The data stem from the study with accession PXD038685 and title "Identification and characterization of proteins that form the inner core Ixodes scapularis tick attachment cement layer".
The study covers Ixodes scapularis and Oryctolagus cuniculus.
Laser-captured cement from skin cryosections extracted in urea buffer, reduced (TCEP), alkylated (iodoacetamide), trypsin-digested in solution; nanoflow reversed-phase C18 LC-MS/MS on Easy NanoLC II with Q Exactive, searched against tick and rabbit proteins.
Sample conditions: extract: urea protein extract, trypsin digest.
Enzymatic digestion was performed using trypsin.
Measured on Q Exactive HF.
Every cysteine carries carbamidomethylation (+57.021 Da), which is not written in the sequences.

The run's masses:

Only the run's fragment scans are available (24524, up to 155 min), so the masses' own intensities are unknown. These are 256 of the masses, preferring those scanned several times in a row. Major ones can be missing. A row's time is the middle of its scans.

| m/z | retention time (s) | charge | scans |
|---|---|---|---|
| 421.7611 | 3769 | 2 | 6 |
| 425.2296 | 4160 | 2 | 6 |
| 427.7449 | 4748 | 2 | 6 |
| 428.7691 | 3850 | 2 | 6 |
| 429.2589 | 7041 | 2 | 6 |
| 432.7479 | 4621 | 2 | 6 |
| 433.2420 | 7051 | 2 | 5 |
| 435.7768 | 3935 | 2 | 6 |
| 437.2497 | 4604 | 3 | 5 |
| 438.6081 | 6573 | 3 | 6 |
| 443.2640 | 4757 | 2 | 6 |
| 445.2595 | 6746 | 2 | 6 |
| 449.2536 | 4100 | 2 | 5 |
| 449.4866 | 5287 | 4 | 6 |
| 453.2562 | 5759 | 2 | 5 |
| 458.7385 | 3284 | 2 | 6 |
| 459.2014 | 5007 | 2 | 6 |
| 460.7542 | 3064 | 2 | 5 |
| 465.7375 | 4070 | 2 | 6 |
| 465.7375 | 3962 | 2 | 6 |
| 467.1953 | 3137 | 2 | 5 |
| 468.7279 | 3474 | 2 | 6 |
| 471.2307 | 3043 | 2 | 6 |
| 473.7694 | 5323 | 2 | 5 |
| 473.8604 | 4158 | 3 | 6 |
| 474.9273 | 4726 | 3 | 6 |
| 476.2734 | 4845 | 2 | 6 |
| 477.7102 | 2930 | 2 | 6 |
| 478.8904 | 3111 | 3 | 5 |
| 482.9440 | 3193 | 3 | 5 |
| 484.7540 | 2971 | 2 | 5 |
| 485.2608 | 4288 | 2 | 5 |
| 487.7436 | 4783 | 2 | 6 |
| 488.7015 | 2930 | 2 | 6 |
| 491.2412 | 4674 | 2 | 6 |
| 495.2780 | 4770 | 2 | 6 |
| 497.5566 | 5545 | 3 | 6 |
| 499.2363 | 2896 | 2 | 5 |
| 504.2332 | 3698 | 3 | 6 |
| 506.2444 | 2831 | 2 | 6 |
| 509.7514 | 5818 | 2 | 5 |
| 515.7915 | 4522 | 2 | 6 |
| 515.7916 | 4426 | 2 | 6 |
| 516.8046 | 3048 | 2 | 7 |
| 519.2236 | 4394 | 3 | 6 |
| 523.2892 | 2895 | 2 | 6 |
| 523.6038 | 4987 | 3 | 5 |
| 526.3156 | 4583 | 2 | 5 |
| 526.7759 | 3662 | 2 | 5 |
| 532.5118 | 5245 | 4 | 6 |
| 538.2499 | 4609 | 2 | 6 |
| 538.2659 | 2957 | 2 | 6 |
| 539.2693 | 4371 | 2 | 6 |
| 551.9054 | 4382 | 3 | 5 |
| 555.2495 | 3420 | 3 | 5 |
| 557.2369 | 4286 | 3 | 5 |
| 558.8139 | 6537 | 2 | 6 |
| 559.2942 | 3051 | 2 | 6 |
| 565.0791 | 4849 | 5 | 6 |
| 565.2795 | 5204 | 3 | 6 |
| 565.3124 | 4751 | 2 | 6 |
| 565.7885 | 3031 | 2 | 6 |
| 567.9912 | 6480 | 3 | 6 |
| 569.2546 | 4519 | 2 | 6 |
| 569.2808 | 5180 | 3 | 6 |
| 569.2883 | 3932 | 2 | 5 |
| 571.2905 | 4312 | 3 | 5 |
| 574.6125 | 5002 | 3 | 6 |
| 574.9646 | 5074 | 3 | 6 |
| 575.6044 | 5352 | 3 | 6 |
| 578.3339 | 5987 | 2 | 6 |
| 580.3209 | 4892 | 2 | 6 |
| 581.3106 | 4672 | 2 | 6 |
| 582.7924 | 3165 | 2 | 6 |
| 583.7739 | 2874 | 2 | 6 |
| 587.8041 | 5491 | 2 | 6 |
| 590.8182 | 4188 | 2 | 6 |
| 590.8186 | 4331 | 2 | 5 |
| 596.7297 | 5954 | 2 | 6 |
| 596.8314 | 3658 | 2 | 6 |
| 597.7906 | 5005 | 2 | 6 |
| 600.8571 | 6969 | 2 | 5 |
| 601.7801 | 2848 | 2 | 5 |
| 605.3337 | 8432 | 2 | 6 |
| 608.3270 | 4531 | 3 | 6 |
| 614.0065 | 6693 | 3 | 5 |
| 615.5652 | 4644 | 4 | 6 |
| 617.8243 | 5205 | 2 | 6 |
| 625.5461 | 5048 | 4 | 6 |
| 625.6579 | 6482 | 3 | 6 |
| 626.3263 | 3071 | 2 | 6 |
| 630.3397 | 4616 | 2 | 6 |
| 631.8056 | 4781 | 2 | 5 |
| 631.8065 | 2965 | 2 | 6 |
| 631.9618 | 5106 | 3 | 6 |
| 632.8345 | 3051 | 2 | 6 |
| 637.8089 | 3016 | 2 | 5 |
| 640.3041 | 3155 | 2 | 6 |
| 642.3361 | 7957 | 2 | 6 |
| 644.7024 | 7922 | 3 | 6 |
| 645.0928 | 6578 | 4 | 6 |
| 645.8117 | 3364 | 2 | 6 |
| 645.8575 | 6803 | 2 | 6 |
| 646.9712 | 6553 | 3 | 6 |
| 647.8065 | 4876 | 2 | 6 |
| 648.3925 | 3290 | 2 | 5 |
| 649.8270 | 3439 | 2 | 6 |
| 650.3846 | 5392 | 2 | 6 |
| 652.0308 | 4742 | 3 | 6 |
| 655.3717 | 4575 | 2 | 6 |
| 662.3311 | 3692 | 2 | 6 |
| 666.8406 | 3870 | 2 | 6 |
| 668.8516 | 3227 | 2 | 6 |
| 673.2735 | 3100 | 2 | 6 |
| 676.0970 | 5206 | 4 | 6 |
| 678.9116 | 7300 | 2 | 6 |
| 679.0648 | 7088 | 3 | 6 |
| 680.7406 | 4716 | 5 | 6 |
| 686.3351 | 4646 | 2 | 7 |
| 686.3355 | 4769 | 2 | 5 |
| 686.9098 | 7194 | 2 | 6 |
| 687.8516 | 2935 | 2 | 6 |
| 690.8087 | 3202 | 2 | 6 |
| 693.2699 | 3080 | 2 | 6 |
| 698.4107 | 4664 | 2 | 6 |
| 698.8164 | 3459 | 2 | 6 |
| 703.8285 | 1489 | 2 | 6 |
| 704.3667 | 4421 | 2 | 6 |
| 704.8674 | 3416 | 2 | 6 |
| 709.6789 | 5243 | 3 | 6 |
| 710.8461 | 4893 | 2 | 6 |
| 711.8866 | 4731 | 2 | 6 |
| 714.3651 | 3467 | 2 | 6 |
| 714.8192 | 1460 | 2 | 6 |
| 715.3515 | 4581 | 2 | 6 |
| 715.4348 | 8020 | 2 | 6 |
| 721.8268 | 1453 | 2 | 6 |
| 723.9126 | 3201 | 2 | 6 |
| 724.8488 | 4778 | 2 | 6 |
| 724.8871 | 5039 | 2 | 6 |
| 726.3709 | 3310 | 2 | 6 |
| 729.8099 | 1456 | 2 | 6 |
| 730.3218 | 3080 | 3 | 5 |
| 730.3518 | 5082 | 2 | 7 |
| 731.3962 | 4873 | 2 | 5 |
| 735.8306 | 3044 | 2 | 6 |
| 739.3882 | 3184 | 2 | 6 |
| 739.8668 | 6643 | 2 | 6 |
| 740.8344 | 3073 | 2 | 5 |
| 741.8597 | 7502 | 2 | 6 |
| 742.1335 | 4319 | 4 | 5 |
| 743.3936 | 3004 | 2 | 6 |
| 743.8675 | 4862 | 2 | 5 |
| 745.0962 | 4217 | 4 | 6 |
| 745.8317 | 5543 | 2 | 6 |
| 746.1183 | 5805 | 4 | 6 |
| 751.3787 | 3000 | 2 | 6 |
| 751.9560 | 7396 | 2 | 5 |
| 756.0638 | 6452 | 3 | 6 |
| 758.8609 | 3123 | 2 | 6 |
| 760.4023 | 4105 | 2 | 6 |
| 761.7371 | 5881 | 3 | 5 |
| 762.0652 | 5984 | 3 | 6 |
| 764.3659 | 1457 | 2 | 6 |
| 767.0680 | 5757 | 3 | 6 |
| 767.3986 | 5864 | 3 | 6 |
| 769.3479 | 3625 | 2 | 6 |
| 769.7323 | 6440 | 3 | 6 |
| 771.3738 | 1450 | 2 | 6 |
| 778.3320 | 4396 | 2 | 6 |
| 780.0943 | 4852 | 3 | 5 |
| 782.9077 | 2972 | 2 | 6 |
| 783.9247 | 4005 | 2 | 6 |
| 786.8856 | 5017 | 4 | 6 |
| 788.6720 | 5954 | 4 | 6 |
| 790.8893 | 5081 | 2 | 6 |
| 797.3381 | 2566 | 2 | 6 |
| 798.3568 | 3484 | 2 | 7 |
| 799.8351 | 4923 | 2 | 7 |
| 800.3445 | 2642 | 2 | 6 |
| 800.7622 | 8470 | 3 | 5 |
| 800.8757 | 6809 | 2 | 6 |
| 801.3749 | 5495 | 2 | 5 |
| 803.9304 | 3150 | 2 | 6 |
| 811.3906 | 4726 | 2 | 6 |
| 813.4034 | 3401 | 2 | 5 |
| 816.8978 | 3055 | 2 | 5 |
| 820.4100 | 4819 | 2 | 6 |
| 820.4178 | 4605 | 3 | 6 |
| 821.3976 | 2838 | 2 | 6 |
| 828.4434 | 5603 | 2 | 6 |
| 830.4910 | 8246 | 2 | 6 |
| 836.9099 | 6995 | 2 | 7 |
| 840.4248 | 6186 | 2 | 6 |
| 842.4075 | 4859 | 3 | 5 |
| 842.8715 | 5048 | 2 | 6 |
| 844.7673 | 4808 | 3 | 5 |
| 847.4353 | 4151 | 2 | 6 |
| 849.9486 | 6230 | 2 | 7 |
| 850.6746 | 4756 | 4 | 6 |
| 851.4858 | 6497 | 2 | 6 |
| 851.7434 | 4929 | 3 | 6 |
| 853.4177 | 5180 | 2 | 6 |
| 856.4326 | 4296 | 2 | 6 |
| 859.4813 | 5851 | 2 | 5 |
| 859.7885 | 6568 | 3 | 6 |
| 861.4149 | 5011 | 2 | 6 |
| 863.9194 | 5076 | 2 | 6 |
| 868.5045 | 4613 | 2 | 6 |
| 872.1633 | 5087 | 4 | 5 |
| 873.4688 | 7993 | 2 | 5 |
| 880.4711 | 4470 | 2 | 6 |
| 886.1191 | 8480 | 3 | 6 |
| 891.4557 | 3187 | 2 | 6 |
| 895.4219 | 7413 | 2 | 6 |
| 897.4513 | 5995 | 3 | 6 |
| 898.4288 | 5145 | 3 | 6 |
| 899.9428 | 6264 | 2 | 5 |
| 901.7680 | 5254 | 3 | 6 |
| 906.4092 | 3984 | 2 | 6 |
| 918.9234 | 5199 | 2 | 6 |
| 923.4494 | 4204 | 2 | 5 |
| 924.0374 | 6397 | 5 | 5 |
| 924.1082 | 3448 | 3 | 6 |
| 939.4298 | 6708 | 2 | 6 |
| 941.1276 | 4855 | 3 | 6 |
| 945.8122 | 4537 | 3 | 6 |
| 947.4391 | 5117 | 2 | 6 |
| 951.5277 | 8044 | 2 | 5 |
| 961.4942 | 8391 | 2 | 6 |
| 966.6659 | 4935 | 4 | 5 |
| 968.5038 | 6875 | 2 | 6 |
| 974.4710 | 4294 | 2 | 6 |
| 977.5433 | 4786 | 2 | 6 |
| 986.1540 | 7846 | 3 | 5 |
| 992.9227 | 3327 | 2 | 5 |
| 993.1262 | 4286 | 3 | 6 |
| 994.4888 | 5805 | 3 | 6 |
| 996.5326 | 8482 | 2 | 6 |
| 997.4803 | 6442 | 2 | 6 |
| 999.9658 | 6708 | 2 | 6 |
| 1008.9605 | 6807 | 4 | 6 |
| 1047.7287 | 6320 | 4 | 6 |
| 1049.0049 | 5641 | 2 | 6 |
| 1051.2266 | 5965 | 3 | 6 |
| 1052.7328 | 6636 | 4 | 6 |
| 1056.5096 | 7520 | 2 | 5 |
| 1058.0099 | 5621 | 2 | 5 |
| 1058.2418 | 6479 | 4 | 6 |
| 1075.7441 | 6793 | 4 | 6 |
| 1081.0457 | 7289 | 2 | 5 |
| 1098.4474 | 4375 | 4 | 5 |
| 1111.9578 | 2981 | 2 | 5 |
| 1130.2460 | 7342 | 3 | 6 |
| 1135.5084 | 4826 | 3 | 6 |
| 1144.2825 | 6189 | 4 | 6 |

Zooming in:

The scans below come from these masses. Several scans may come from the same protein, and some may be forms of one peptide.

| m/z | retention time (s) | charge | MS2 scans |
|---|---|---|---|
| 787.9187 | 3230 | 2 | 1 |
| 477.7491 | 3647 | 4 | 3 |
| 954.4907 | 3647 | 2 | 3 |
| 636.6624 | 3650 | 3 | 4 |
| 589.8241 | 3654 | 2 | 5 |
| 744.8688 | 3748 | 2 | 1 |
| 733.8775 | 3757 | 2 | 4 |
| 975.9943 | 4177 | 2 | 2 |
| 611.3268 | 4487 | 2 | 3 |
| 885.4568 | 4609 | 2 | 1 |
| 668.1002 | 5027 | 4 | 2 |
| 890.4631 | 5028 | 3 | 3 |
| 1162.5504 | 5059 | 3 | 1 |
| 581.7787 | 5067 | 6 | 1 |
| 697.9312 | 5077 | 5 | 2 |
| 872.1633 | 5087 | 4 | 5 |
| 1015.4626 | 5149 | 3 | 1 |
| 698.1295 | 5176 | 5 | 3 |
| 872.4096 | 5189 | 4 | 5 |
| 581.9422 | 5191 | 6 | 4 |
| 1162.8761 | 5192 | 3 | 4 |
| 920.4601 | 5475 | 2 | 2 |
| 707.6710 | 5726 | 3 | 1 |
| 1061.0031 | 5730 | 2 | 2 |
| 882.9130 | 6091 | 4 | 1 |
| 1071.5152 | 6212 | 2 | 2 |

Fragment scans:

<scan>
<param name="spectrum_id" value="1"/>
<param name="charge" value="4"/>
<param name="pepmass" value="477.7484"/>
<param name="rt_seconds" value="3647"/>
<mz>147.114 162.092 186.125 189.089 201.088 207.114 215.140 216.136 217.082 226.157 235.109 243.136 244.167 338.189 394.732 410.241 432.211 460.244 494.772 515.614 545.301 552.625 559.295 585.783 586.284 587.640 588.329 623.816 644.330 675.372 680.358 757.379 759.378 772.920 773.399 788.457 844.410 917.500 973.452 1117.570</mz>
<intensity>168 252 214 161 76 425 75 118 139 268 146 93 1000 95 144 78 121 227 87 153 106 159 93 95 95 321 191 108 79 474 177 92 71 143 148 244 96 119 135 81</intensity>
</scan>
Leading candidate: FSEGKLEEAELSKSEPK
Confidence in the match: 99%
Other contenders: none close
Fragment ions: y1 (147.114), y2 (244.167), y4 (460.244), y6 (675.372), y6++ (338.189), y7 (788.457), y7++ (394.732), y8 (917.500), y9++ (494.772), y10++ (559.295), y11++ (623.816), y12++ (680.358), y14++ (772.920), y14+++ (515.614), y16+++ (587.640), b2 (235.109), y2-H2O (226.157), b14-H2O++ (759.378), a2 (207.114), int GK (186.125), int SE-CO (189.089), int EA (201.088), int LE-CO (215.140), int SK (216.136), int SE (217.082), int LE (243.136), int SKSE (432.211)

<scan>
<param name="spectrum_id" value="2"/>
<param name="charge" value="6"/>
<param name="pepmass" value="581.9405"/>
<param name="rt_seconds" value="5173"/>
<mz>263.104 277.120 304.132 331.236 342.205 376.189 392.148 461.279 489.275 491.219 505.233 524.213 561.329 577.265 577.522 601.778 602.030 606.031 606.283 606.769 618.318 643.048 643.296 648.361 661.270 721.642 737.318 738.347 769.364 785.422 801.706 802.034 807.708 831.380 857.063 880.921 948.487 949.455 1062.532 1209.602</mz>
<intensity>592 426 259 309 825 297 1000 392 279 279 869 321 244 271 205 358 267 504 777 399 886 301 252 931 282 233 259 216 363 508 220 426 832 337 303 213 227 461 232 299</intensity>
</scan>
Leading candidate: IIDFEVDSFN[+0.9840]GDHVHVGEHEFNYHSTEALK
Confidence in the match: 90%
Other contenders: none close
Fragment ions: y3 (331.236), y5 (561.329), y6 (648.361), y7 (785.422), y8 (948.487), y9 (1062.532), y10 (1209.602), y14++ (831.380), y15++ (880.921), y16++ (949.455), y20+++ (769.364), y21+++ (807.708), b3 (342.205), b4 (489.275), b5 (618.318), b13-NH3++ (737.318), a4 (461.279), int DF (263.104), int FE (277.120), int IDF (376.189), int DFE (392.148), int DFEV (491.219), int IDFE (505.233)

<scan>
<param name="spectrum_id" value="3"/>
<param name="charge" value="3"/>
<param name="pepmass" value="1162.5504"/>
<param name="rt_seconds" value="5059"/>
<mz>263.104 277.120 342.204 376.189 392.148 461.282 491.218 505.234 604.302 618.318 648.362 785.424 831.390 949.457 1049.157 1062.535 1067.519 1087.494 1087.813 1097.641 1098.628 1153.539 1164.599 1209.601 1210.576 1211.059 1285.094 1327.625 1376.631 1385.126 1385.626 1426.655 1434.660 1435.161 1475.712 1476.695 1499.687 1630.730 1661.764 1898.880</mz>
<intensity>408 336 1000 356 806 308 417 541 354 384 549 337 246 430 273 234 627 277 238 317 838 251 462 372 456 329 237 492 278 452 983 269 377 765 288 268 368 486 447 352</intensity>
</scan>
Relative to scan 2, this peptide measures about 0.97 Da lighter. Recurring here: scan 2's b3, b5, y6, y7, y9, y10, y14++ and y16++.
Leading candidate: IIDFEVDSFNGDHVHVGEHEFNYHSTEALK
Confidence in the match: 90%
Other contenders: none close
Fragment ions: y6 (648.362), y7 (785.424), y9 (1062.535), y10 (1209.601), y12 (1475.712), y14 (1661.764), y14++ (831.390), y16++ (949.457), y18++ (1067.519), y20++ (1153.539), y21++ (1210.576), y23++ (1327.625), y24++ (1385.126), y25++ (1434.660), b3 (342.204), b5 (618.318), y24-NH3++ (1376.631), int DF (263.104), int FE (277.120), int IDF (376.189), int DFE (392.148), int DFEV (491.218), int IDFE (505.234), y24++ M+1 (1385.626), y25++ M+1 (1435.161)

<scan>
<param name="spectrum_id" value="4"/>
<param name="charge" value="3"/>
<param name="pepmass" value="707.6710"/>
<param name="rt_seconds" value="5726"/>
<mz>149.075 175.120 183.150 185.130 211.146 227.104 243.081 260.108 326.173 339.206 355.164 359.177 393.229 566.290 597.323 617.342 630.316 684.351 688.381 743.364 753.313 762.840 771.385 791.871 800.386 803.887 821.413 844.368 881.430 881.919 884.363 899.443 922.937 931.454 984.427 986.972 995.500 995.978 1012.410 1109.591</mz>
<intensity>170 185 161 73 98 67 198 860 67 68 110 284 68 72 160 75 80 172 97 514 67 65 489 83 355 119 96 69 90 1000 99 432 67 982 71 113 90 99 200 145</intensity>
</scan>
Leading candidate: MQVYNPEQPLQSSGFAFR, carrying a sodium ion in place of a proton (+21.982 Da) at an undetermined site
Confidence in the match: 90%
Other contenders: none close
Fragment ions: y1 (175.120), y3 (393.229), y5 (597.323), y6 (684.351), y7 (771.385), y8 (899.443), y10 (1109.591), y13++ (743.364), y14++ (800.386), y15++ (881.919), y16++ (931.454), b2 (260.108), b3 (359.177), b7 (884.363), y8-H2O (881.430), y9-NH3 (995.500), y14-NH3++ (791.871), y16-NH3++ (922.937), y17-NH3++ (986.972), b2-NH3 (243.081), int PL-CO (183.150), int PL (211.146), int QPL (339.206)

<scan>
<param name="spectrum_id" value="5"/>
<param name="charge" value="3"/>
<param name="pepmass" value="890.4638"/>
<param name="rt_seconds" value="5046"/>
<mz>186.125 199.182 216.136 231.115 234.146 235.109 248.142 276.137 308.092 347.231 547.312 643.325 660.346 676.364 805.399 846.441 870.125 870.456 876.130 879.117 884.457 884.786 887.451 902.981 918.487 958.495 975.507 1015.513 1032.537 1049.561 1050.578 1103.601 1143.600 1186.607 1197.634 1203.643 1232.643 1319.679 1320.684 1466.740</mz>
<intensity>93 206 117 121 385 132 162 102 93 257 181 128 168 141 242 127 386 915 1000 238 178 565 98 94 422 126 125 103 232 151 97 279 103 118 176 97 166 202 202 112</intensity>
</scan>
Leading candidate: QFVERPFAGK[+43.0058]FSEGKLEEAELSK
Confidence in the match: 90%
Other contenders: none close
Fragment ions: y2 (234.146), y3 (347.231), y5 (547.312), y6 (676.364), y7 (805.399), y8 (918.487), y10 (1103.601), y11 (1232.643), y12 (1319.679), y13 (1466.740), y21++ (1197.634), b2 (276.137), b5 (660.346), b8 (975.507), b9 (1032.537), b10 (1203.643), y2-H2O (216.136), b5-NH3 (643.325), b7-NH3 (887.451), b8-NH3 (958.495), b9-NH3 (1015.513), b10-NH3 (1186.607), a2 (248.142), prec-H2O+++ (884.457), prec-NH3+++ (884.786), int GK (186.125), int FS (235.109), y12 M+1 (1320.684)

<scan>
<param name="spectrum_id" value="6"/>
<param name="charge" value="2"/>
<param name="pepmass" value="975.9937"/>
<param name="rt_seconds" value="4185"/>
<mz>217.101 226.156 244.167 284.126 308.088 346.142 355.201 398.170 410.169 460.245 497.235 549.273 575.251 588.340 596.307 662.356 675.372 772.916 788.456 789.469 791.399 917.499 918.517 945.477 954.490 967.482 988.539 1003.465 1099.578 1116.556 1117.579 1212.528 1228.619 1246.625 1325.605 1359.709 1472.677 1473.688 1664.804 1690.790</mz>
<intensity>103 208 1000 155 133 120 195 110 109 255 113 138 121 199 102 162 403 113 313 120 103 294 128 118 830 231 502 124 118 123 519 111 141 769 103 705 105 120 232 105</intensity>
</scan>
Against scan 1, the neutral mass is about 43.01 Da heavier. The peaks in common include that scan's y2, y4, y6, y7 and y8.
Leading candidate: FSEGK[+43.0058]LEEAELSKSEPK
Confidence in the match: 85%
Other contenders: none close
Fragment ions: y2 (244.167), y4 (460.245), y5 (588.340), y6 (675.372), y7 (788.456), y8 (917.499), y9 (988.539), y10 (1117.579), y11 (1246.625), y12 (1359.709), y2-H2O (226.156), y3-H2O (355.201), y10-H2O (1099.578), y11-H2O (1228.619), b2-H2O (217.101), b3-H2O (346.142), b5-NH3 (575.251), b15-NH3 (1690.790), prec-NH3++ (967.482)

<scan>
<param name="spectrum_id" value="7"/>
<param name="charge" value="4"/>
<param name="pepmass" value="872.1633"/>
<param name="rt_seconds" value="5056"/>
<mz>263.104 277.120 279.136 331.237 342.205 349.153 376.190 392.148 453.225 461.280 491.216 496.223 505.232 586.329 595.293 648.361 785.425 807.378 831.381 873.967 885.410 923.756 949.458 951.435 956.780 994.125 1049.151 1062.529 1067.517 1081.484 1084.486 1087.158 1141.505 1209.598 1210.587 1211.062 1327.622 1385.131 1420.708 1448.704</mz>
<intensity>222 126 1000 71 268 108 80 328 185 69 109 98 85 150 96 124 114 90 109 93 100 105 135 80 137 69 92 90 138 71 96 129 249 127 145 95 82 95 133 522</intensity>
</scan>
The same neutral mass as scan 3, in a different charge state and at about the same time. The peaks in common include scan 3's y7, y9, y10, y14++, y16++, y18++, y23++ and y24++.
Leading candidate: IIDFEVDSFNGDHVHVGEHEFNYHSTEALK
Confidence in the match: 90%
Other contenders: none close
Fragment ions: y3 (331.237), y6 (648.361), y7 (785.425), y9 (1062.529), y10 (1209.598), y14++ (831.381), y16++ (949.458), y18++ (1067.517), y21+++ (807.378), y23++ (1327.622), y23+++ (885.410), y24++ (1385.131), y24+++ (923.756), y25+++ (956.780), y28+++ (1087.158), b3 (342.205), int SFN (349.153), int IDF (376.190), int DFE (392.148), int DFEV (491.216), int IDFE (505.232)

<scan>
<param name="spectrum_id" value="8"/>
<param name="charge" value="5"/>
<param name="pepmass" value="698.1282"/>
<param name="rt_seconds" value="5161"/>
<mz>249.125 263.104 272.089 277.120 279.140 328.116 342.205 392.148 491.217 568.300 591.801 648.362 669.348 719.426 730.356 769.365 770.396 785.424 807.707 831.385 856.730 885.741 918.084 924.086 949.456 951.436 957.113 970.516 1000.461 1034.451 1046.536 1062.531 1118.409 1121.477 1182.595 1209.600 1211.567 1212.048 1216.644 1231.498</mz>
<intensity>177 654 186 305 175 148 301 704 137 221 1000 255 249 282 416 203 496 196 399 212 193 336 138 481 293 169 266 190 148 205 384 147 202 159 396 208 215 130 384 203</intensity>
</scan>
The same neutral mass as scan 2, in a different charge state and at about the same time. The peaks in common include that scan's y6, y7, y9, y10, y14++, y16++, y20+++ and y21+++.
Leading candidate: IIDFEVDSFN[+0.9840]GDHVHVGEHEFNYHSTEALK
Confidence in the match: 75%
Other contenders: none close
Fragment ions: y6 (648.362), y7 (785.424), y9 (1062.531), y10 (1209.600), y14++ (831.385), y16++ (949.456), y20+++ (769.365), y21+++ (807.707), y22+++ (856.730), y23+++ (885.741), y24+++ (924.086), y25+++ (957.113), b3 (342.205), int DFE (392.148), int DFEV (491.217)

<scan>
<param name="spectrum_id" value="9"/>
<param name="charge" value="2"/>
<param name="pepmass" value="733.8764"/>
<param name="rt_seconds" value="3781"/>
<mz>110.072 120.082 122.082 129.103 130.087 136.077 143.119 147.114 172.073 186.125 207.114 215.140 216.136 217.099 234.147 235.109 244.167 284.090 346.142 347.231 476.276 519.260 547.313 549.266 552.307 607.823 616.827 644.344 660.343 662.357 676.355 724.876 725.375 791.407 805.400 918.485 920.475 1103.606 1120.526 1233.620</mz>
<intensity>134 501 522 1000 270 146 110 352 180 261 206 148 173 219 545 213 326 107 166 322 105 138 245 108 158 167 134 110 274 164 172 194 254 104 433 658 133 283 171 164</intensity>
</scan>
Compared with scan 1, the neutral mass is about 441.23 Da lighter. Recurring here: that scan's b2 and y1. Shifted by that mass, divided by the ion's charge: that scan's y6 to 234.147 (y2 here), y7 to 347.231 (y3 here), y8 to 476.276 (y4 here), y14++ to 552.307 (y10++ here).
Leading candidate: FSEGKLEEAELSK
Confidence in the match: 99%
Other contenders: none close
Fragment ions: y1 (147.114), y2 (234.147), y3 (347.231), y4 (476.276), y5 (547.313), y6 (676.355), y7 (805.400), y8 (918.485), y10 (1103.606), y10++ (552.307), y11++ (616.827), y12++ (660.343), b2 (235.109), b5 (549.266), b6 (662.357), b7 (791.407), b10 (1120.526), b11 (1233.620), y1-H2O (129.103), y1-NH3 (130.087), y2-H2O (216.136), y11-H2O++ (607.823), b2-H2O (217.099), b3-H2O (346.142), b6-H2O (644.344), a2 (207.114), prec-H2O++ (724.876), int GK (186.125), F immonium (120.082), prec-H2O++ M+1 (725.375)

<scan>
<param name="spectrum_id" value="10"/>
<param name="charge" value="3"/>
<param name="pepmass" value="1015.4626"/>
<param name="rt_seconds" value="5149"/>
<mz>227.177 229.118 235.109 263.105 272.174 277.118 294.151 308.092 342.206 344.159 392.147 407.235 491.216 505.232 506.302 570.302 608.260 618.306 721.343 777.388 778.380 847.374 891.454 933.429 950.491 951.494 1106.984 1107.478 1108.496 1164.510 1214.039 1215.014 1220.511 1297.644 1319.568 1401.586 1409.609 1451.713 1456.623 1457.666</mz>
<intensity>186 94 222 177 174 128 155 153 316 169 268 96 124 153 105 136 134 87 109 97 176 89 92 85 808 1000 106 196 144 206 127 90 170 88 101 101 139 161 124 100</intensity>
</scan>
Against scan 7, this peptide measures about 441.26 Da lighter. Recurring here: that scan's b3. Moved by the same mass, divided by the ion's charge: scan 7's y7 to 344.159 (y3 here), y23++ to 1106.984 (y19++ here), y24++ to 1164.510 (y20++ here).
Leading candidate: IIDFEVDSFNGDHVHVGEHEFNYHST
Confidence in the match: 90%
Other contenders: none close
Fragment ions: y3 (344.159), y10 (1220.511), y11 (1319.568), y12 (1456.623), y19++ (1106.984), y20++ (1164.510), y21++ (1214.039), y24++ (1409.609), b2 (227.177), b3 (342.206), b5 (618.306), int DFE (392.147), int DFEV (491.216), int IDFE (505.232), y19++ M+1 (1107.478)

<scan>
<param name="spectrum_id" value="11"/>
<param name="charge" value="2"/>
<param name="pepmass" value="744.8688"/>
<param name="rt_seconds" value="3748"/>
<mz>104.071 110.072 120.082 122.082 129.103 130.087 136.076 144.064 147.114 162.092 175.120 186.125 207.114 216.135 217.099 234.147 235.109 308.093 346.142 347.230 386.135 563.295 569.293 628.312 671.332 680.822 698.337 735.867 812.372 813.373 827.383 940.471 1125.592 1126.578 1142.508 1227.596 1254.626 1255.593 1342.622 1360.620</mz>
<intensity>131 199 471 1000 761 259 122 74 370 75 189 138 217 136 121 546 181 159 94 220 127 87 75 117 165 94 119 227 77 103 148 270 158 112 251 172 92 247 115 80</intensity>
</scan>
Relative to scan 9, this peptide measures about 21.98 Da heavier. Recurring here: scan 9's b2, y1, y2 and y3. Shifted by that mass: that scan's b10 to 1142.508, b11 to 1255.593, y5 to 569.293, y6 to 698.337, y7 to 827.383.
Leading candidate: FSEGKLEEAELSK + a sodium ion in place of a proton (+21.982 Da) (site open)
Confidence in the match: 90%
Other contenders: none close
Fragment ions: y1 (147.114), y2 (234.147), y3 (347.230), y5 (569.293), y6 (698.337), y7 (827.383), y8 (940.471), y10 (1125.592), y10++ (563.295), y11 (1254.626), y12++ (671.332), b2 (235.109), b10 (1142.508), b11 (1255.593), b12 (1342.622), y1-H2O (129.103), y1-NH3 (130.087), y2-H2O (216.135), b2-H2O (217.099), b3-H2O (346.142), a2 (207.114), a11 (1227.596), prec-H2O++ (735.867), int GK (186.125), F immonium (120.082)

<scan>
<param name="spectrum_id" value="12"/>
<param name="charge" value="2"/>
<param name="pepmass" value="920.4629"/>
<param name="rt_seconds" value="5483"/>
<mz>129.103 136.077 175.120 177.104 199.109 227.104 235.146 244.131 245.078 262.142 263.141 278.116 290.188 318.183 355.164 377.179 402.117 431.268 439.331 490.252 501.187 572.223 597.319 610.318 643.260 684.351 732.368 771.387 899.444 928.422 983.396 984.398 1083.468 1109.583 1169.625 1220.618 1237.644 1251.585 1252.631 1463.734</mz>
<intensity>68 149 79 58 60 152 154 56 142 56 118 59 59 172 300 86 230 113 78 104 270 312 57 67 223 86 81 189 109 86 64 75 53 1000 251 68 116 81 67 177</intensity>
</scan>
Against scan 4, this peptide measures about 281.08 Da lighter. The peaks in common include that scan's y1, y5, y6, y7, y8 and y10.
Leading candidate: VYNPEQPLQSSGFAFR
Confidence in the match: 99%
Other contenders: none close
Fragment ions: y1 (175.120), y5 (597.319), y6 (684.351), y7 (771.387), y8 (899.444), y10 (1109.583), y11 (1237.644), y13 (1463.734), y13++ (732.368), b2 (263.141), y11-NH3 (1220.618), y11-H2O++ (610.318), a2 (235.146), int PE-CO (199.109), int PE (227.104), int YN (278.116), int PEQ (355.164), Y immonium (136.077)

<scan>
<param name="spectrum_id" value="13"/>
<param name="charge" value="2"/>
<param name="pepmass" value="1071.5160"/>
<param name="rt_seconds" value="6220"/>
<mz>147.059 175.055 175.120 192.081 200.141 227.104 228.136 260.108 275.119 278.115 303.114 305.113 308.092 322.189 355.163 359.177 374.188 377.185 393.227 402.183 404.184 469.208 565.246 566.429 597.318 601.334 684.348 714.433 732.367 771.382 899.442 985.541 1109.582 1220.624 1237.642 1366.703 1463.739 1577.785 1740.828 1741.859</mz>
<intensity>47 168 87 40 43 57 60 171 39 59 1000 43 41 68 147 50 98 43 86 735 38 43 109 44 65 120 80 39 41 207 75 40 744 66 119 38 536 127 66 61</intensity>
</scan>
Relative to scan 4, this peptide measures about 21.03 Da heavier. Shared peaks include scan 4's y1, y3, y5, y6, y7, y8 and y10.
Leading candidate: [+43.0058]-MQVYNPEQPLQSSGFAFR
Confidence in the match: 90%
Other contenders: none close
Fragment ions: y1 (175.120), y2 (322.189), y3 (393.227), y5 (597.318), y6 (684.348), y7 (771.382), y8 (899.442), y10 (1109.582), y11 (1237.642), y13 (1463.739), y13++ (732.367), y14 (1577.785), b1 (175.055), b2 (303.114), b3 (402.183), b4 (565.246), y11-NH3 (1220.624), a1 (147.059), a2 (275.119), a3 (374.188), int QV-CO (200.141), int PE (227.104), int QV (228.136), int YN (278.115), int PEQ (355.163), int VYN (377.185), int NPEQ (469.208)

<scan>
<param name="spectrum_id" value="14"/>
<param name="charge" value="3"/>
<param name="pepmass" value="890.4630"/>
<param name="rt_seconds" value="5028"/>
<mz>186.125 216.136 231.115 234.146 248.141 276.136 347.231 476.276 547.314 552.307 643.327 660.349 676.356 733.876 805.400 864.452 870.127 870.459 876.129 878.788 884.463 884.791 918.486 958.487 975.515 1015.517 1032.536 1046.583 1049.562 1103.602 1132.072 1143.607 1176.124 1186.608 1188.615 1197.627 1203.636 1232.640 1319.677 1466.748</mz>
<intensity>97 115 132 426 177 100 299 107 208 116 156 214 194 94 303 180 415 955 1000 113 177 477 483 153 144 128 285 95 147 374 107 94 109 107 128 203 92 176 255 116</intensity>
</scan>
The same precursor as scan 5 and at about the same time. Recurring here: scan 5's y6, y7, y8, y10, y11, y12, y13 and y21++.
Leading candidate: QFVERPFAGK[+43.0058]FSEGKLEEAELSK
Confidence in the match: 90%
Other contenders: none close
Fragment ions: y2 (234.146), y3 (347.231), y4 (476.276), y5 (547.314), y6 (676.356), y7 (805.400), y8 (918.486), y9 (1046.583), y10 (1103.602), y10++ (552.307), y11 (1232.640), y12 (1319.677), y13 (1466.748), y13++ (733.876), y21++ (1197.627), b2 (276.136), b5 (660.349), b8 (975.515), b9 (1032.536), b10 (1203.636), y2-H2O (216.136), y21-H2O++ (1188.615), b5-NH3 (643.327), b8-NH3 (958.487), b10-NH3 (1186.608), a2 (248.141), prec-H2O+++ (884.463), prec-NH3+++ (884.791), int GK (186.125)

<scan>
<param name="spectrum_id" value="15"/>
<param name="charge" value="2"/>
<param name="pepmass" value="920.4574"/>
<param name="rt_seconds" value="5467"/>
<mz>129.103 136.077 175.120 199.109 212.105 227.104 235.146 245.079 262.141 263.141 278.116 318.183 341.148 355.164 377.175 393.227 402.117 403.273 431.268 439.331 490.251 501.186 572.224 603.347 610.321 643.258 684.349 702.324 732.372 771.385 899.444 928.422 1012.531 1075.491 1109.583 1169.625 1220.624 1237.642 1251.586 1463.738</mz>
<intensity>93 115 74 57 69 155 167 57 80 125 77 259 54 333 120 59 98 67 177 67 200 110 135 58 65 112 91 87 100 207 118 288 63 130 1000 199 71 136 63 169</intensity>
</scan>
The same precursor as scan 12 and at about the same time. Recurring here: that scan's y1, y6, y7, y8, y10, y11, y13 and y13++.
Leading candidate: VYNPEQPLQSSGFAFR
Confidence in the match: 99%
Other contenders: none close
Fragment ions: y1 (175.120), y3 (393.227), y6 (684.349), y7 (771.385), y8 (899.444), y9 (1012.531), y10 (1109.583), y11 (1237.642), y13 (1463.738), y13++ (732.372), b2 (263.141), y11-NH3 (1220.624), y11-H2O++ (610.321), a2 (235.146), int PE-CO (199.109), int NP (212.105), int PE (227.104), int YN (278.116), int NPE (341.148), int PEQ (355.164), Y immonium (136.077)

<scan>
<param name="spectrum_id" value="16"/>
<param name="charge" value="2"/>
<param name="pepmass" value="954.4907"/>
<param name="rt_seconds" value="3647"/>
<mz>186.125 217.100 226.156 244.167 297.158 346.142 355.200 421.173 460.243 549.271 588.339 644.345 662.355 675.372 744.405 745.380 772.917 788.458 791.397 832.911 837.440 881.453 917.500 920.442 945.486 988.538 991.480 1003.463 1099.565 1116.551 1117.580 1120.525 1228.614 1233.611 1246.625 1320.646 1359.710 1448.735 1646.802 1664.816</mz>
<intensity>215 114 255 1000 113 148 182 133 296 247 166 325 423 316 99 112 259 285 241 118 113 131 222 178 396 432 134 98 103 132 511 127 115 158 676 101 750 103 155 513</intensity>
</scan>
Same neutral mass as scan 1, in a different charge state and at about the same time. The peaks in common include scan 1's y2, y4, y6, y7, y8 and y14++.
Leading candidate: FSEGKLEEAELSKSEPK
Confidence in the match: 99%
Other contenders: none close
Fragment ions: y2 (244.167), y4 (460.243), y5 (588.339), y6 (675.372), y7 (788.458), y8 (917.500), y9 (988.538), y10 (1117.580), y11 (1246.625), y12 (1359.710), y13++ (744.405), y14++ (772.917), y15++ (837.440), b4 (421.173), b5 (549.271), b6 (662.355), b7 (791.397), b8 (920.442), b9 (991.480), b10 (1120.525), b11 (1233.611), b12 (1320.646), b13 (1448.735), b15 (1664.816), b15++ (832.911), y2-H2O (226.156), y3-H2O (355.200), y10-H2O (1099.565), y11-H2O (1228.614), b2-H2O (217.100), b3-H2O (346.142), b6-H2O (644.345), b15-H2O (1646.802), prec-H2O++ (945.486), int GK (186.125)

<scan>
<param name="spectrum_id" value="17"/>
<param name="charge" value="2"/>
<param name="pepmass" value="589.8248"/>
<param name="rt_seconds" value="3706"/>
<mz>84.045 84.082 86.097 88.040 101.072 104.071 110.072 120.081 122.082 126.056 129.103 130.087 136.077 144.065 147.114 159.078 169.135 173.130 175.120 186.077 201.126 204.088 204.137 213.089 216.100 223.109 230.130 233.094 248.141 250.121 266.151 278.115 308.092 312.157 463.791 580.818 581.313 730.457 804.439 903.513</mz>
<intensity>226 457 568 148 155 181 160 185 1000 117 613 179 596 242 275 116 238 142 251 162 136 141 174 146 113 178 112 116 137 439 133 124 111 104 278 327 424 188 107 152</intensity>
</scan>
Leading candidate: QFVERPFAGK
Confidence in the match: 90%
Other contenders: none close
Fragment ions: y1 (147.114), y2 (204.137), y7 (804.439), y8 (903.513), y1-H2O (129.103), y1-NH3 (130.087), a1 (101.072), a2 (248.141), prec-H2O++ (580.818), prec-NH3++ (581.313), E-H2O immonium (84.045), K-NH3 immonium (84.082), F immonium (120.081)

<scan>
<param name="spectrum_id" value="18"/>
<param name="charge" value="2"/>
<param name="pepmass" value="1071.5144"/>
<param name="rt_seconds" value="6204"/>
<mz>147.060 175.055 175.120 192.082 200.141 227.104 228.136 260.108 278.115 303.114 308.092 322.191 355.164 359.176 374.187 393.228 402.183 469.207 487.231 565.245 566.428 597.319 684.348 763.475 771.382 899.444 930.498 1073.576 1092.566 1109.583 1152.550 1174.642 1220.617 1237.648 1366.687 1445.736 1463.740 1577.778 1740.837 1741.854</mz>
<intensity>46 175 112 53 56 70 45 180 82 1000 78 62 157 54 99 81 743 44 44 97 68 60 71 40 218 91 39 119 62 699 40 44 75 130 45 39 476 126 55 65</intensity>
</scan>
The same precursor as scan 13 and at about the same time. The peaks in common include scan 13's y5, y6, y7, y8, y10, y11, y13 and y14.
Leading candidate: [+43.0058]-MQVYNPEQPLQSSGFAFR
Confidence in the match: 90%
Other contenders: none close
Fragment ions: y1 (175.120), y2 (322.191), y3 (393.228), y5 (597.319), y6 (684.348), y7 (771.382), y8 (899.444), y10 (1109.583), y11 (1237.648), y12 (1366.687), y13 (1463.740), y14 (1577.778), y15 (1740.837), b1 (175.055), b2 (303.114), b3 (402.183), b4 (565.245), y10-NH3 (1092.566), y11-NH3 (1220.617), y13-H2O (1445.736), a1 (147.060), a3 (374.187), int QV-CO (200.141), int PE (227.104), int QV (228.136), int YN (278.115), int PEQ (355.164), int NPEQ (469.207), y15 M+1 (1741.854)

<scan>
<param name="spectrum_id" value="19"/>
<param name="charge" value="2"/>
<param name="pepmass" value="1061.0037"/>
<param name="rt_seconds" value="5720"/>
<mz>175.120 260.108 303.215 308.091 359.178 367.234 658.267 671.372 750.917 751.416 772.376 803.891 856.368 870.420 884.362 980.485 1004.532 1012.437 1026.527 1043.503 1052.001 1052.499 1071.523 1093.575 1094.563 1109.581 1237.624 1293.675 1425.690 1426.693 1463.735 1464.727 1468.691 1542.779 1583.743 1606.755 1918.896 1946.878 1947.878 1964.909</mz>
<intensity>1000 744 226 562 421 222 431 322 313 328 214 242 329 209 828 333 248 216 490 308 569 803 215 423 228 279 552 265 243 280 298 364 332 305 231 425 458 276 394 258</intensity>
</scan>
Same neutral mass and time as scan 4, whose b2, b3, b7 and y10 are here too. So it is probably the same peptide, though this scan can't settle it alone.
Leading candidate: no peptide assigned

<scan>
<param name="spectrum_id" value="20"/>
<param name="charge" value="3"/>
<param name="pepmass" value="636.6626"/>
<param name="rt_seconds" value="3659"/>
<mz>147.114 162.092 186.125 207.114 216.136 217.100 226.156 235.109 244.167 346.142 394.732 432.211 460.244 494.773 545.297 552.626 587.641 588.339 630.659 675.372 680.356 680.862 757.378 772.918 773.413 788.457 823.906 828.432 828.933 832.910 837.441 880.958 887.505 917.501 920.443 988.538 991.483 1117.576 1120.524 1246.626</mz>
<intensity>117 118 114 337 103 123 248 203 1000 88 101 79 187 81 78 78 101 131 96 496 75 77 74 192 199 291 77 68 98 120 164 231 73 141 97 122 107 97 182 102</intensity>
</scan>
The same neutral mass as scan 16, in a different charge state and at about the same time. The peaks in common include that scan's y6, y7, y8, y9, y10, y11, y14++ and y15++.
Leading candidate: FSEGKLEEAELSKSEPK
Confidence in the match: 99%
Other contenders: none close
Fragment ions: y1 (147.114), y2 (244.167), y4 (460.244), y5 (588.339), y6 (675.372), y7 (788.457), y7++ (394.732), y8 (917.501), y9 (988.538), y9++ (494.773), y10 (1117.576), y11 (1246.626), y12++ (680.356), y14++ (772.918), y15++ (837.441), y16++ (880.958), y16+++ (587.641), b2 (235.109), b8 (920.443), b9 (991.483), b10 (1120.524), b15++ (832.910), y2-H2O (226.156), y15-H2O++ (828.432), y15-NH3++ (828.933), b2-H2O (217.100), b3-H2O (346.142), b15-H2O++ (823.906), a2 (207.114), prec-H2O+++ (630.659), int GK (186.125), int SK (216.136), int SKSE (432.211), y12++ M+1 (680.862), y14++ M+1 (773.413)

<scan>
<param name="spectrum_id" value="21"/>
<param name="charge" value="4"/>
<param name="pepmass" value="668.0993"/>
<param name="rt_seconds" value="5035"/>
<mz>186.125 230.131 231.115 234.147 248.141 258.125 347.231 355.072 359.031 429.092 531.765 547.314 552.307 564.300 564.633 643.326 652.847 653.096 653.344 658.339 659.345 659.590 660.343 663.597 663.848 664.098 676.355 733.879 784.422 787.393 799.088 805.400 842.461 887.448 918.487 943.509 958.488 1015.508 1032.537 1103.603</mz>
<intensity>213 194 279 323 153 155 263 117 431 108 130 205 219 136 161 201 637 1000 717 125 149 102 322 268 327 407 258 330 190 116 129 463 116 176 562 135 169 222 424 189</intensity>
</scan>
Leading candidate: QFVERPFAGK[+43.0058]FSEGKLEEAELSK
Confidence in the match: 40%
Other contenders: none close
Fragment ions: y2 (234.147), y3 (347.231), y5 (547.314), y6 (676.355), y7 (805.400), y8 (918.487), y10 (1103.603), y10++ (552.307), y13++ (733.879), b9 (1032.537), y4-NH3++ (230.131), y6-H2O (658.339), y7-H2O (787.393), b2-H2O (258.125), b5-NH3 (643.326), b7-NH3 (887.448), b8-NH3 (958.488), b9-NH3 (1015.508), a2 (248.141), prec-H2O++++ (663.597), prec-NH3++++ (663.848), int GK (186.125), prec-NH3++++ M+1 (664.098)

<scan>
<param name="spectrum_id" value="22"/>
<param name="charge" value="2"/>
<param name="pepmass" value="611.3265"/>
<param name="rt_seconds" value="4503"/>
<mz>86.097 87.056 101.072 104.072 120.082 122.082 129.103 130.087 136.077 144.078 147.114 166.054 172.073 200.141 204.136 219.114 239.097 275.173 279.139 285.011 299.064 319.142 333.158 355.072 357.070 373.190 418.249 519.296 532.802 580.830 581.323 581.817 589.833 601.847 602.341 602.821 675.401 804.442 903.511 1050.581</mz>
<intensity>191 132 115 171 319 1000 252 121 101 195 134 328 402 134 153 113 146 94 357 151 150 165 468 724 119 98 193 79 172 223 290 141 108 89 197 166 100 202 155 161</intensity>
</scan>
Against scan 17, the neutral mass is about 43.00 Da heavier. Recurring here: scan 17's y1, y2, y7 and y8.
Leading candidate: [+43.0058]-QFVERPFAGK
Confidence in the match: 90%
Other contenders: none close
Fragment ions: y1 (147.114), y2 (204.136), y3 (275.173), y5 (519.296), y6 (675.401), y7 (804.442), y8 (903.511), y9 (1050.581), b1 (172.073), b2 (319.142), y1-H2O (129.103), y1-NH3 (130.087), a1 (144.078), int PFAG (373.190), Q immonium (101.072), F immonium (120.082)

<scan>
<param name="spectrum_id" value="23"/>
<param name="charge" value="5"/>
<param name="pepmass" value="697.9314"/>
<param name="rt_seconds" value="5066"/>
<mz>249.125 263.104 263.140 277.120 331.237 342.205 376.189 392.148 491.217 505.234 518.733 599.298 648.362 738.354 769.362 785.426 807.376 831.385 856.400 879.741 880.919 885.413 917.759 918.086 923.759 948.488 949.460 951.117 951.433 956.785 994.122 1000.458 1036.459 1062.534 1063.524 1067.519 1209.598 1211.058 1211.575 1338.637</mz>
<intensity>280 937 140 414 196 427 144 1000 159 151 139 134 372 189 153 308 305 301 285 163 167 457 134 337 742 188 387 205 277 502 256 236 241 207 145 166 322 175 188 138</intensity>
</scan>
The same neutral mass as scan 7, in a different charge state and at about the same time. Shared peaks include that scan's y10, y14++, y16++, y18++, y21+++, y23+++, y24+++ and y25+++.
Leading candidate: IIDFEVDSFNGDHVHVGEHEFNYHSTEALK
Confidence in the match: 99%
Other contenders: none close
Fragment ions: y3 (331.237), y6 (648.362), y7 (785.426), y8 (948.488), y9 (1062.534), y10 (1209.598), y11 (1338.637), y12++ (738.354), y14++ (831.385), y15++ (880.919), y16++ (949.460), y18++ (1067.519), y20+++ (769.362), y21+++ (807.376), y22+++ (856.400), y23+++ (885.413), y24+++ (923.759), y25+++ (956.785), b3 (342.205), int FE-CO (249.125), int DF (263.104), int FE (277.120), int IDF (376.189), int DFE (392.148), int DFEV (491.217), int IDFE (505.234)

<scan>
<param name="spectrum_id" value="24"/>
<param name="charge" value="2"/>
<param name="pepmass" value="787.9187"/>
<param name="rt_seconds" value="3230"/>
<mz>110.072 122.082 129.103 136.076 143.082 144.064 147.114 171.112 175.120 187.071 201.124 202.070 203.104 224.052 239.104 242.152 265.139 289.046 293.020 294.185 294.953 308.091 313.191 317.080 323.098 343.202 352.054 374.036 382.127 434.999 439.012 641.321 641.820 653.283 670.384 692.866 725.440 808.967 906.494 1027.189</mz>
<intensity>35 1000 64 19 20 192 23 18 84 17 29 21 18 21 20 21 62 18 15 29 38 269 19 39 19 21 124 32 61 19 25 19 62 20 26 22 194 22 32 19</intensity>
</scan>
Leading candidate: [+43.0058]-VVAQPRPDHTHFK
Confidence in the match: 40%
Other contenders: none close
Fragment ions: y1 (147.114), y2 (294.185), b1 (143.082), b2 (242.152), b3 (313.191), b8 (906.494), b11++ (641.321), y1-H2O (129.103), H immonium (110.072)

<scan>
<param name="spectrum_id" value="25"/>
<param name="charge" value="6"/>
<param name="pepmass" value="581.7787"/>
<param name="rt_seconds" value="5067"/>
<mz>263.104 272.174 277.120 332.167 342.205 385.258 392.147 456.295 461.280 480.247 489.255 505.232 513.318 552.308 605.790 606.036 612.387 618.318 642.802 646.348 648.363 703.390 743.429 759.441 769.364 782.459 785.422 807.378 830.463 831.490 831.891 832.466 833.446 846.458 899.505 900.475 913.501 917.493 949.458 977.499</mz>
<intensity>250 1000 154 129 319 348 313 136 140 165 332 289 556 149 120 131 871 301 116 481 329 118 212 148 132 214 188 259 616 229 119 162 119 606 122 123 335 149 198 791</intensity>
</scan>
Same neutral mass as scan 3, in a different charge state and at about the same time. Recurring here: scan 3's b3, b5, y6, y7 and y16++.
Leading candidate: IIDFEVDSFNGDHVHVGEHEFNYHSTEALK
Confidence in the match: 60%
Other contenders: none close
Fragment ions: y6 (648.363), y7 (785.422), y16++ (949.458), y20+++ (769.364), y21+++ (807.378), b3 (342.205), b5 (618.318)

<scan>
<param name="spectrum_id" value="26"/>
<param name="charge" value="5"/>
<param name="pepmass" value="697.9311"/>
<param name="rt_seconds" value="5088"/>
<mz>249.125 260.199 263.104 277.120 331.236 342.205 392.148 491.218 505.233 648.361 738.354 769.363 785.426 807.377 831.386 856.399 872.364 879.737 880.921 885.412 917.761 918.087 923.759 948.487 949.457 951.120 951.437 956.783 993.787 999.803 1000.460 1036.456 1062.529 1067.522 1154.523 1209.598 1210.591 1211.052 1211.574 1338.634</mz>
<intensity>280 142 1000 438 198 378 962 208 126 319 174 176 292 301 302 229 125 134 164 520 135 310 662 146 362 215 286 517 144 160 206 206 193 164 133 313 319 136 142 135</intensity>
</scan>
Same precursor as scan 23 and at about the same time. Shared peaks include scan 23's y16++, y18++, y20+++, y21+++, y22+++, y23+++, y24+++ and y25+++.
Leading candidate: IIDFEVDSFNGDHVHVGEHEFNYHSTEALK
Confidence in the match: 99%
Other contenders: none close
Fragment ions: y2 (260.199), y3 (331.236), y6 (648.361), y7 (785.426), y8 (948.487), y9 (1062.529), y10 (1209.598), y11 (1338.634), y12++ (738.354), y14++ (831.386), y15++ (880.921), y16++ (949.457), y18++ (1067.522), y20+++ (769.363), y21+++ (807.377), y22+++ (856.399), y23+++ (885.412), y24+++ (923.759), y25+++ (956.783), b3 (342.205), int FE-CO (249.125), int DF (263.104), int FE (277.120), int DFE (392.148), int DFEV (491.218), int IDFE (505.233), y10 M+1 (1210.591)

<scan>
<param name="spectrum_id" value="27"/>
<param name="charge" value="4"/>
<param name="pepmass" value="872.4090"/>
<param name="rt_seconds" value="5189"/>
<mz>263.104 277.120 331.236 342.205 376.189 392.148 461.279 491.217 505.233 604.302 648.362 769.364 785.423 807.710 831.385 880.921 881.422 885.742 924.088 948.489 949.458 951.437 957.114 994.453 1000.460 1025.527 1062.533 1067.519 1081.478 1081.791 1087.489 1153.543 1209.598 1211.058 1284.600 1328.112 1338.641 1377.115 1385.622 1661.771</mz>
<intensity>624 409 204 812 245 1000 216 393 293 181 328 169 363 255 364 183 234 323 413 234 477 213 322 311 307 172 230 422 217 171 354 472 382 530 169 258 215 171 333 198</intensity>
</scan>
Same neutral mass as scan 2, in a different charge state and at about the same time. Shared peaks include scan 2's y8, y9, y10, y14++, y15++, y16++, y20+++ and y21+++.
Leading candidate: IIDFEVDSFN[+0.9840]GDHVHVGEHEFNYHSTEALK
Confidence in the match: 98%
Other contenders: none close
Fragment ions: y3 (331.236), y6 (648.362), y7 (785.423), y8 (948.489), y9 (1062.533), y10 (1209.598), y11 (1338.641), y14 (1661.771), y14++ (831.385), y15++ (880.921), y16++ (949.458), y18++ (1067.519), y20++ (1153.543), y20+++ (769.364), y21++ (1211.058), y21+++ (807.710), y22++ (1284.600), y23++ (1328.112), y23+++ (885.742), y24++ (1385.622), y24+++ (924.088), y25+++ (957.114), y28+++ (1087.489), b3 (342.205), y24-NH3++ (1377.115), int DF (263.104), int FE (277.120), int IDF (376.189), int DFE (392.148), int DFEV (491.217), int IDFE (505.233), y15++ M+1 (881.422)

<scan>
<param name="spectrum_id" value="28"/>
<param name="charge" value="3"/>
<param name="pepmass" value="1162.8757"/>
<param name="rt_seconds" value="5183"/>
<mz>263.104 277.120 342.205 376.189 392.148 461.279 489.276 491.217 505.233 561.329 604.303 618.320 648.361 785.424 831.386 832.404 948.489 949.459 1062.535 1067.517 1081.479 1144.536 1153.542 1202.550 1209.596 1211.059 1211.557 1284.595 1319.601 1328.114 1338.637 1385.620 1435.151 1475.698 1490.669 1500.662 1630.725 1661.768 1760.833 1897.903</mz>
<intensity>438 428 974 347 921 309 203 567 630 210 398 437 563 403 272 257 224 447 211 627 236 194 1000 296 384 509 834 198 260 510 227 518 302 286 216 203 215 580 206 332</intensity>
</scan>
Same neutral mass as scan 27, at another charge and at about the same time. Shared peaks include scan 27's y14++, y16++, y18++, y20++, y21++, y22++, y23++ and y24++.
Leading candidate: IIDFEVDSFN[+0.9840]GDHVHVGEHEFNYHSTEALK
Confidence in the match: 99%
Other contenders: none close
Fragment ions: y5 (561.329), y6 (648.361), y7 (785.424), y8 (948.489), y9 (1062.535), y10 (1209.596), y11 (1338.637), y12 (1475.698), y14 (1661.768), y14++ (831.386), y15 (1760.833), y16 (1897.903), y16++ (949.459), y18++ (1067.517), y20++ (1153.542), y21++ (1211.059), y22++ (1284.595), y23++ (1328.114), y24++ (1385.620), y25++ (1435.151), y28++ (1630.725), b3 (342.205), b4 (489.276), b5 (618.320), b7 (832.404), b13 (1490.669), y20-H2O++ (1144.536), y21-NH3++ (1202.550), y23-NH3++ (1319.601), a4 (461.279), int DF (263.104), int FE (277.120), int IDF (376.189), int DFE (392.148), int DFEV (491.217), int IDFE (505.233), y21++ M+1 (1211.557)

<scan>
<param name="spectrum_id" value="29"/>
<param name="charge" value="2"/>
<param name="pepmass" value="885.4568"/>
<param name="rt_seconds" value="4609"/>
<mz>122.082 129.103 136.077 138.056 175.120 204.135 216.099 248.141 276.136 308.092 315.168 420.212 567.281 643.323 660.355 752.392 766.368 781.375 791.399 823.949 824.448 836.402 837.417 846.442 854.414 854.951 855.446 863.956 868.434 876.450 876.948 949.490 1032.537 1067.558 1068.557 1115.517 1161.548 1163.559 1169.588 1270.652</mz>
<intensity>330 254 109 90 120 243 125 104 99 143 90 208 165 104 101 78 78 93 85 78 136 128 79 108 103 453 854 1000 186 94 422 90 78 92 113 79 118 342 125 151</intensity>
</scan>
Leading candidate: QFVERPFAGK[+43.0058]FSEGK
Confidence in the match: 40%
Other contenders: none close
Fragment ions: y2 (204.135), y4 (420.212), y5 (567.281), b2 (276.136), b5 (660.355), b9 (1032.537), y1-H2O (129.103), y3-H2O (315.168), b5-NH3 (643.323), a2 (248.141), prec-H2O++ (876.450), prec-NH3++ (876.948)

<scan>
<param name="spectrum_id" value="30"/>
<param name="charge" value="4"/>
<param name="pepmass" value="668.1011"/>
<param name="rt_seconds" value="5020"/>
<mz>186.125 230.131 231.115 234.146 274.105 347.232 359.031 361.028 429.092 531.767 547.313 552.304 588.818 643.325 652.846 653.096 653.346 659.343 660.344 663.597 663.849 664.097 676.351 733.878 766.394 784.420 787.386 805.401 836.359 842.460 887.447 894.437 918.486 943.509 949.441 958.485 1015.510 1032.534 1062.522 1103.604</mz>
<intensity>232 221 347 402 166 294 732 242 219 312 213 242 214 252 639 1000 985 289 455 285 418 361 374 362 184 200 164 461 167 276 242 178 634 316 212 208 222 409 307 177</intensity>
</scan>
Leading candidate: QFVERPFAGK[+43.0058]FSEGKLEEAELSK
Confidence in the match: 40%
Other contenders: none close
Fragment ions: y2 (234.146), y3 (347.232), y5 (547.313), y6 (676.351), y7 (805.401), y8 (918.486), y10 (1103.604), y10++ (552.304), y13++ (733.878), b9 (1032.534), y7-H2O (787.386), b5-NH3 (643.325), b7-NH3 (887.447), b8-NH3 (958.485), b9-NH3 (1015.510), prec-H2O++++ (663.597), prec-NH3++++ (663.849), int GK (186.125), int SEG (274.105), prec-NH3++++ M+1 (664.097)

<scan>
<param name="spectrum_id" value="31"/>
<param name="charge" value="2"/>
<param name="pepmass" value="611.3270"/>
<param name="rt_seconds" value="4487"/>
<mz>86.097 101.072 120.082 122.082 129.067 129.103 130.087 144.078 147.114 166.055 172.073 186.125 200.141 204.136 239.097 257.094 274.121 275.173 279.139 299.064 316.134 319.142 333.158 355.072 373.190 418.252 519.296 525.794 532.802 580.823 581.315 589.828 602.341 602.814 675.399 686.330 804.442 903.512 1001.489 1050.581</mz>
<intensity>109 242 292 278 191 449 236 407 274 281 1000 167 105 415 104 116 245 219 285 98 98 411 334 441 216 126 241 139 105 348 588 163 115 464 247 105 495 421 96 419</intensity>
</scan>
Same precursor as scan 22 and at about the same time. The peaks in common include scan 22's y1, y2, y3, y5, y6, y7, y8 and y9.
Leading candidate: [+43.0058]-QFVERPFAGK
Confidence in the match: 90%
Other contenders: none close
Fragment ions: y1 (147.114), y2 (204.136), y3 (275.173), y5 (519.296), y6 (675.399), y7 (804.442), y8 (903.512), y9 (1050.581), y9++ (525.794), b1 (172.073), b2 (319.142), y1-H2O (129.103), y1-NH3 (130.087), y2-H2O (186.125), b5-NH3 (686.330), b8-NH3 (1001.489), a1 (144.078), prec-NH3++ (602.814), int AG (129.067), int PFAG (373.190), Q immonium (101.072), F immonium (120.082)

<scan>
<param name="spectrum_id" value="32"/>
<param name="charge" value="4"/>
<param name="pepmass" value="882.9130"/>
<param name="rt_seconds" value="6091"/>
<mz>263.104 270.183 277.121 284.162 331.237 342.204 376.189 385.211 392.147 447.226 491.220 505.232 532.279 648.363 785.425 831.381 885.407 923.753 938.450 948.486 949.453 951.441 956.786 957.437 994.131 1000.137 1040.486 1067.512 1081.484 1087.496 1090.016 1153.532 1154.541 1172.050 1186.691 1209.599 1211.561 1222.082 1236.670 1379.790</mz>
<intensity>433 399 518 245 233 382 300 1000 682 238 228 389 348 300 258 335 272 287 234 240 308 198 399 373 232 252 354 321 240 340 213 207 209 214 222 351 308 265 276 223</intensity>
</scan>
Against scan 3, the neutral mass is about 42.99 Da heavier. Recurring here: that scan's y6, y7, y10, y14++, y16++, y18++ and y20++.
Leading candidate: [+43.0058]-IIDFEVDSFNGDHVHVGEHEFNYHSTEALK
Confidence in the match: 75%
Other contenders: none close
Fragment ions: y3 (331.237), y6 (648.363), y7 (785.425), y8 (948.486), y10 (1209.599), y14++ (831.381), y16++ (949.453), y18++ (1067.512), y20++ (1153.532), y23+++ (885.407), y24+++ (923.753), y25+++ (956.786), b2 (270.183), b3 (385.211), b4 (532.279), b19-NH3++ (1087.496), int DF (263.104), int FE (277.121), int IDF (376.189), int DFE (392.147), int DFEV (491.220), int IDFE (505.232)

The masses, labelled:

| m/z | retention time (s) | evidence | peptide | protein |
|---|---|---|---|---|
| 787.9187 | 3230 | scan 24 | [+43.0058]-VVAQPRPDHTHFK (only a guess) | Putative vitellogenin-2 (A0A4D5RG15), if the peptide is right |
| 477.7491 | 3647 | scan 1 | FSEGKLEEAELSKSEPK | Putative vitellogenin-2 (A0A4D5RG15) |
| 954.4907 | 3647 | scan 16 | FSEGKLEEAELSKSEPK | Putative vitellogenin-2 (A0A4D5RG15) |
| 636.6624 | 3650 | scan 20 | FSEGKLEEAELSKSEPK | Putative vitellogenin-2 (A0A4D5RG15) |
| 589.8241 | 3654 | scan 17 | QFVERPFAGK | Putative vitellogenin-2 (A0A4D5RG15) |
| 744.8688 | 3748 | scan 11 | FSEGKLEEAELSK + a sodium ion in place of a proton (+21.982 Da) (site open) | Putative vitellogenin-2 (A0A4D5RG15) |
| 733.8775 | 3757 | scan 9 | FSEGKLEEAELSK | Putative vitellogenin-2 (A0A4D5RG15) |
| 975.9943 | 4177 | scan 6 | FSEGK[+43.0058]LEEAELSKSEPK | Putative vitellogenin-2 (A0A4D5RG15) |
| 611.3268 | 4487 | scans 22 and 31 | [+43.0058]-QFVERPFAGK | Putative vitellogenin-2 (A0A4D5RG15) |
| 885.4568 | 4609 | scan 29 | QFVERPFAGK[+43.0058]FSEGK (only a guess) | Putative vitellogenin-2 (A0A4D5RG15), if the peptide is right |
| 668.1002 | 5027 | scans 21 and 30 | QFVERPFAGK[+43.0058]FSEGKLEEAELSK (only a guess) | Putative vitellogenin-2 (A0A4D5RG15), if the peptide is right |
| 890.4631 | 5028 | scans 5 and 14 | QFVERPFAGK[+43.0058]FSEGKLEEAELSK | Putative vitellogenin-2 (A0A4D5RG15) |
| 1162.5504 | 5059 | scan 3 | IIDFEVDSFNGDHVHVGEHEFNYHSTEALK | Putative vitellogenin-2 (A0A4D5RG15) |
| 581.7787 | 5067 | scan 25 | IIDFEVDSFNGDHVHVGEHEFNYHSTEALK (uncertain) | Putative vitellogenin-2 (A0A4D5RG15), if the peptide is right |
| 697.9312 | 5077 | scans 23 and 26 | IIDFEVDSFNGDHVHVGEHEFNYHSTEALK | Putative vitellogenin-2 (A0A4D5RG15) |
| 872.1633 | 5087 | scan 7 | IIDFEVDSFNGDHVHVGEHEFNYHSTEALK | Putative vitellogenin-2 (A0A4D5RG15) |
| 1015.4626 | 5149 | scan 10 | IIDFEVDSFNGDHVHVGEHEFNYHST | Putative vitellogenin-2 (A0A4D5RG15) |
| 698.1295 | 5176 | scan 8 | IIDFEVDSFN[+0.9840]GDHVHVGEHEFNYHSTEALK (uncertain) | Putative vitellogenin-2 (A0A4D5RG15), if the peptide is right |
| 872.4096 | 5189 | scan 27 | IIDFEVDSFN[+0.9840]GDHVHVGEHEFNYHSTEALK | Putative vitellogenin-2 (A0A4D5RG15) |
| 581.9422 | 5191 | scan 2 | IIDFEVDSFN[+0.9840]GDHVHVGEHEFNYHSTEALK | Putative vitellogenin-2 (A0A4D5RG15) |
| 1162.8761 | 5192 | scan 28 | IIDFEVDSFN[+0.9840]GDHVHVGEHEFNYHSTEALK | Putative vitellogenin-2 (A0A4D5RG15) |
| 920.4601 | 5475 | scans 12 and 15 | VYNPEQPLQSSGFAFR | Putative vitellogenin-2 (A0A4D5RG15) |
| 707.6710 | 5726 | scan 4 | MQVYNPEQPLQSSGFAFR with a sodium ion in place of a proton (+21.982 Da); the site is not settled | Putative vitellogenin-2 (A0A4D5RG15) |
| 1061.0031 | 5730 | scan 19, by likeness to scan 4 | MQVYNPEQPLQSSGFAFR plus a sodium ion in place of a proton (+21.982 Da), site not determined | Putative vitellogenin-2 (A0A4D5RG15) |
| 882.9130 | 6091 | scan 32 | [+43.0058]-IIDFEVDSFNGDHVHVGEHEFNYHSTEALK (uncertain) | Putative vitellogenin-2 (A0A4D5RG15), if the peptide is right |
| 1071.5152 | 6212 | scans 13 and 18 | [+43.0058]-MQVYNPEQPLQSSGFAFR | Putative vitellogenin-2 (A0A4D5RG15) |

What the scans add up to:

- Scans 1, 2, 3, 4, 5, 6, 7, 9, 10, 11, 12, 13, 14, 15, 16, 17, 18, 20, 22, 23, 26, 27, 28 and 31: 8 peptides of Putative vitellogenin-2 (A0A4D5RG15). These scans cover residues 32-49 and 65-121 of its 1537 residues. Scans 8, 21, 24, 25, 29, 30 and 32 may belong here too.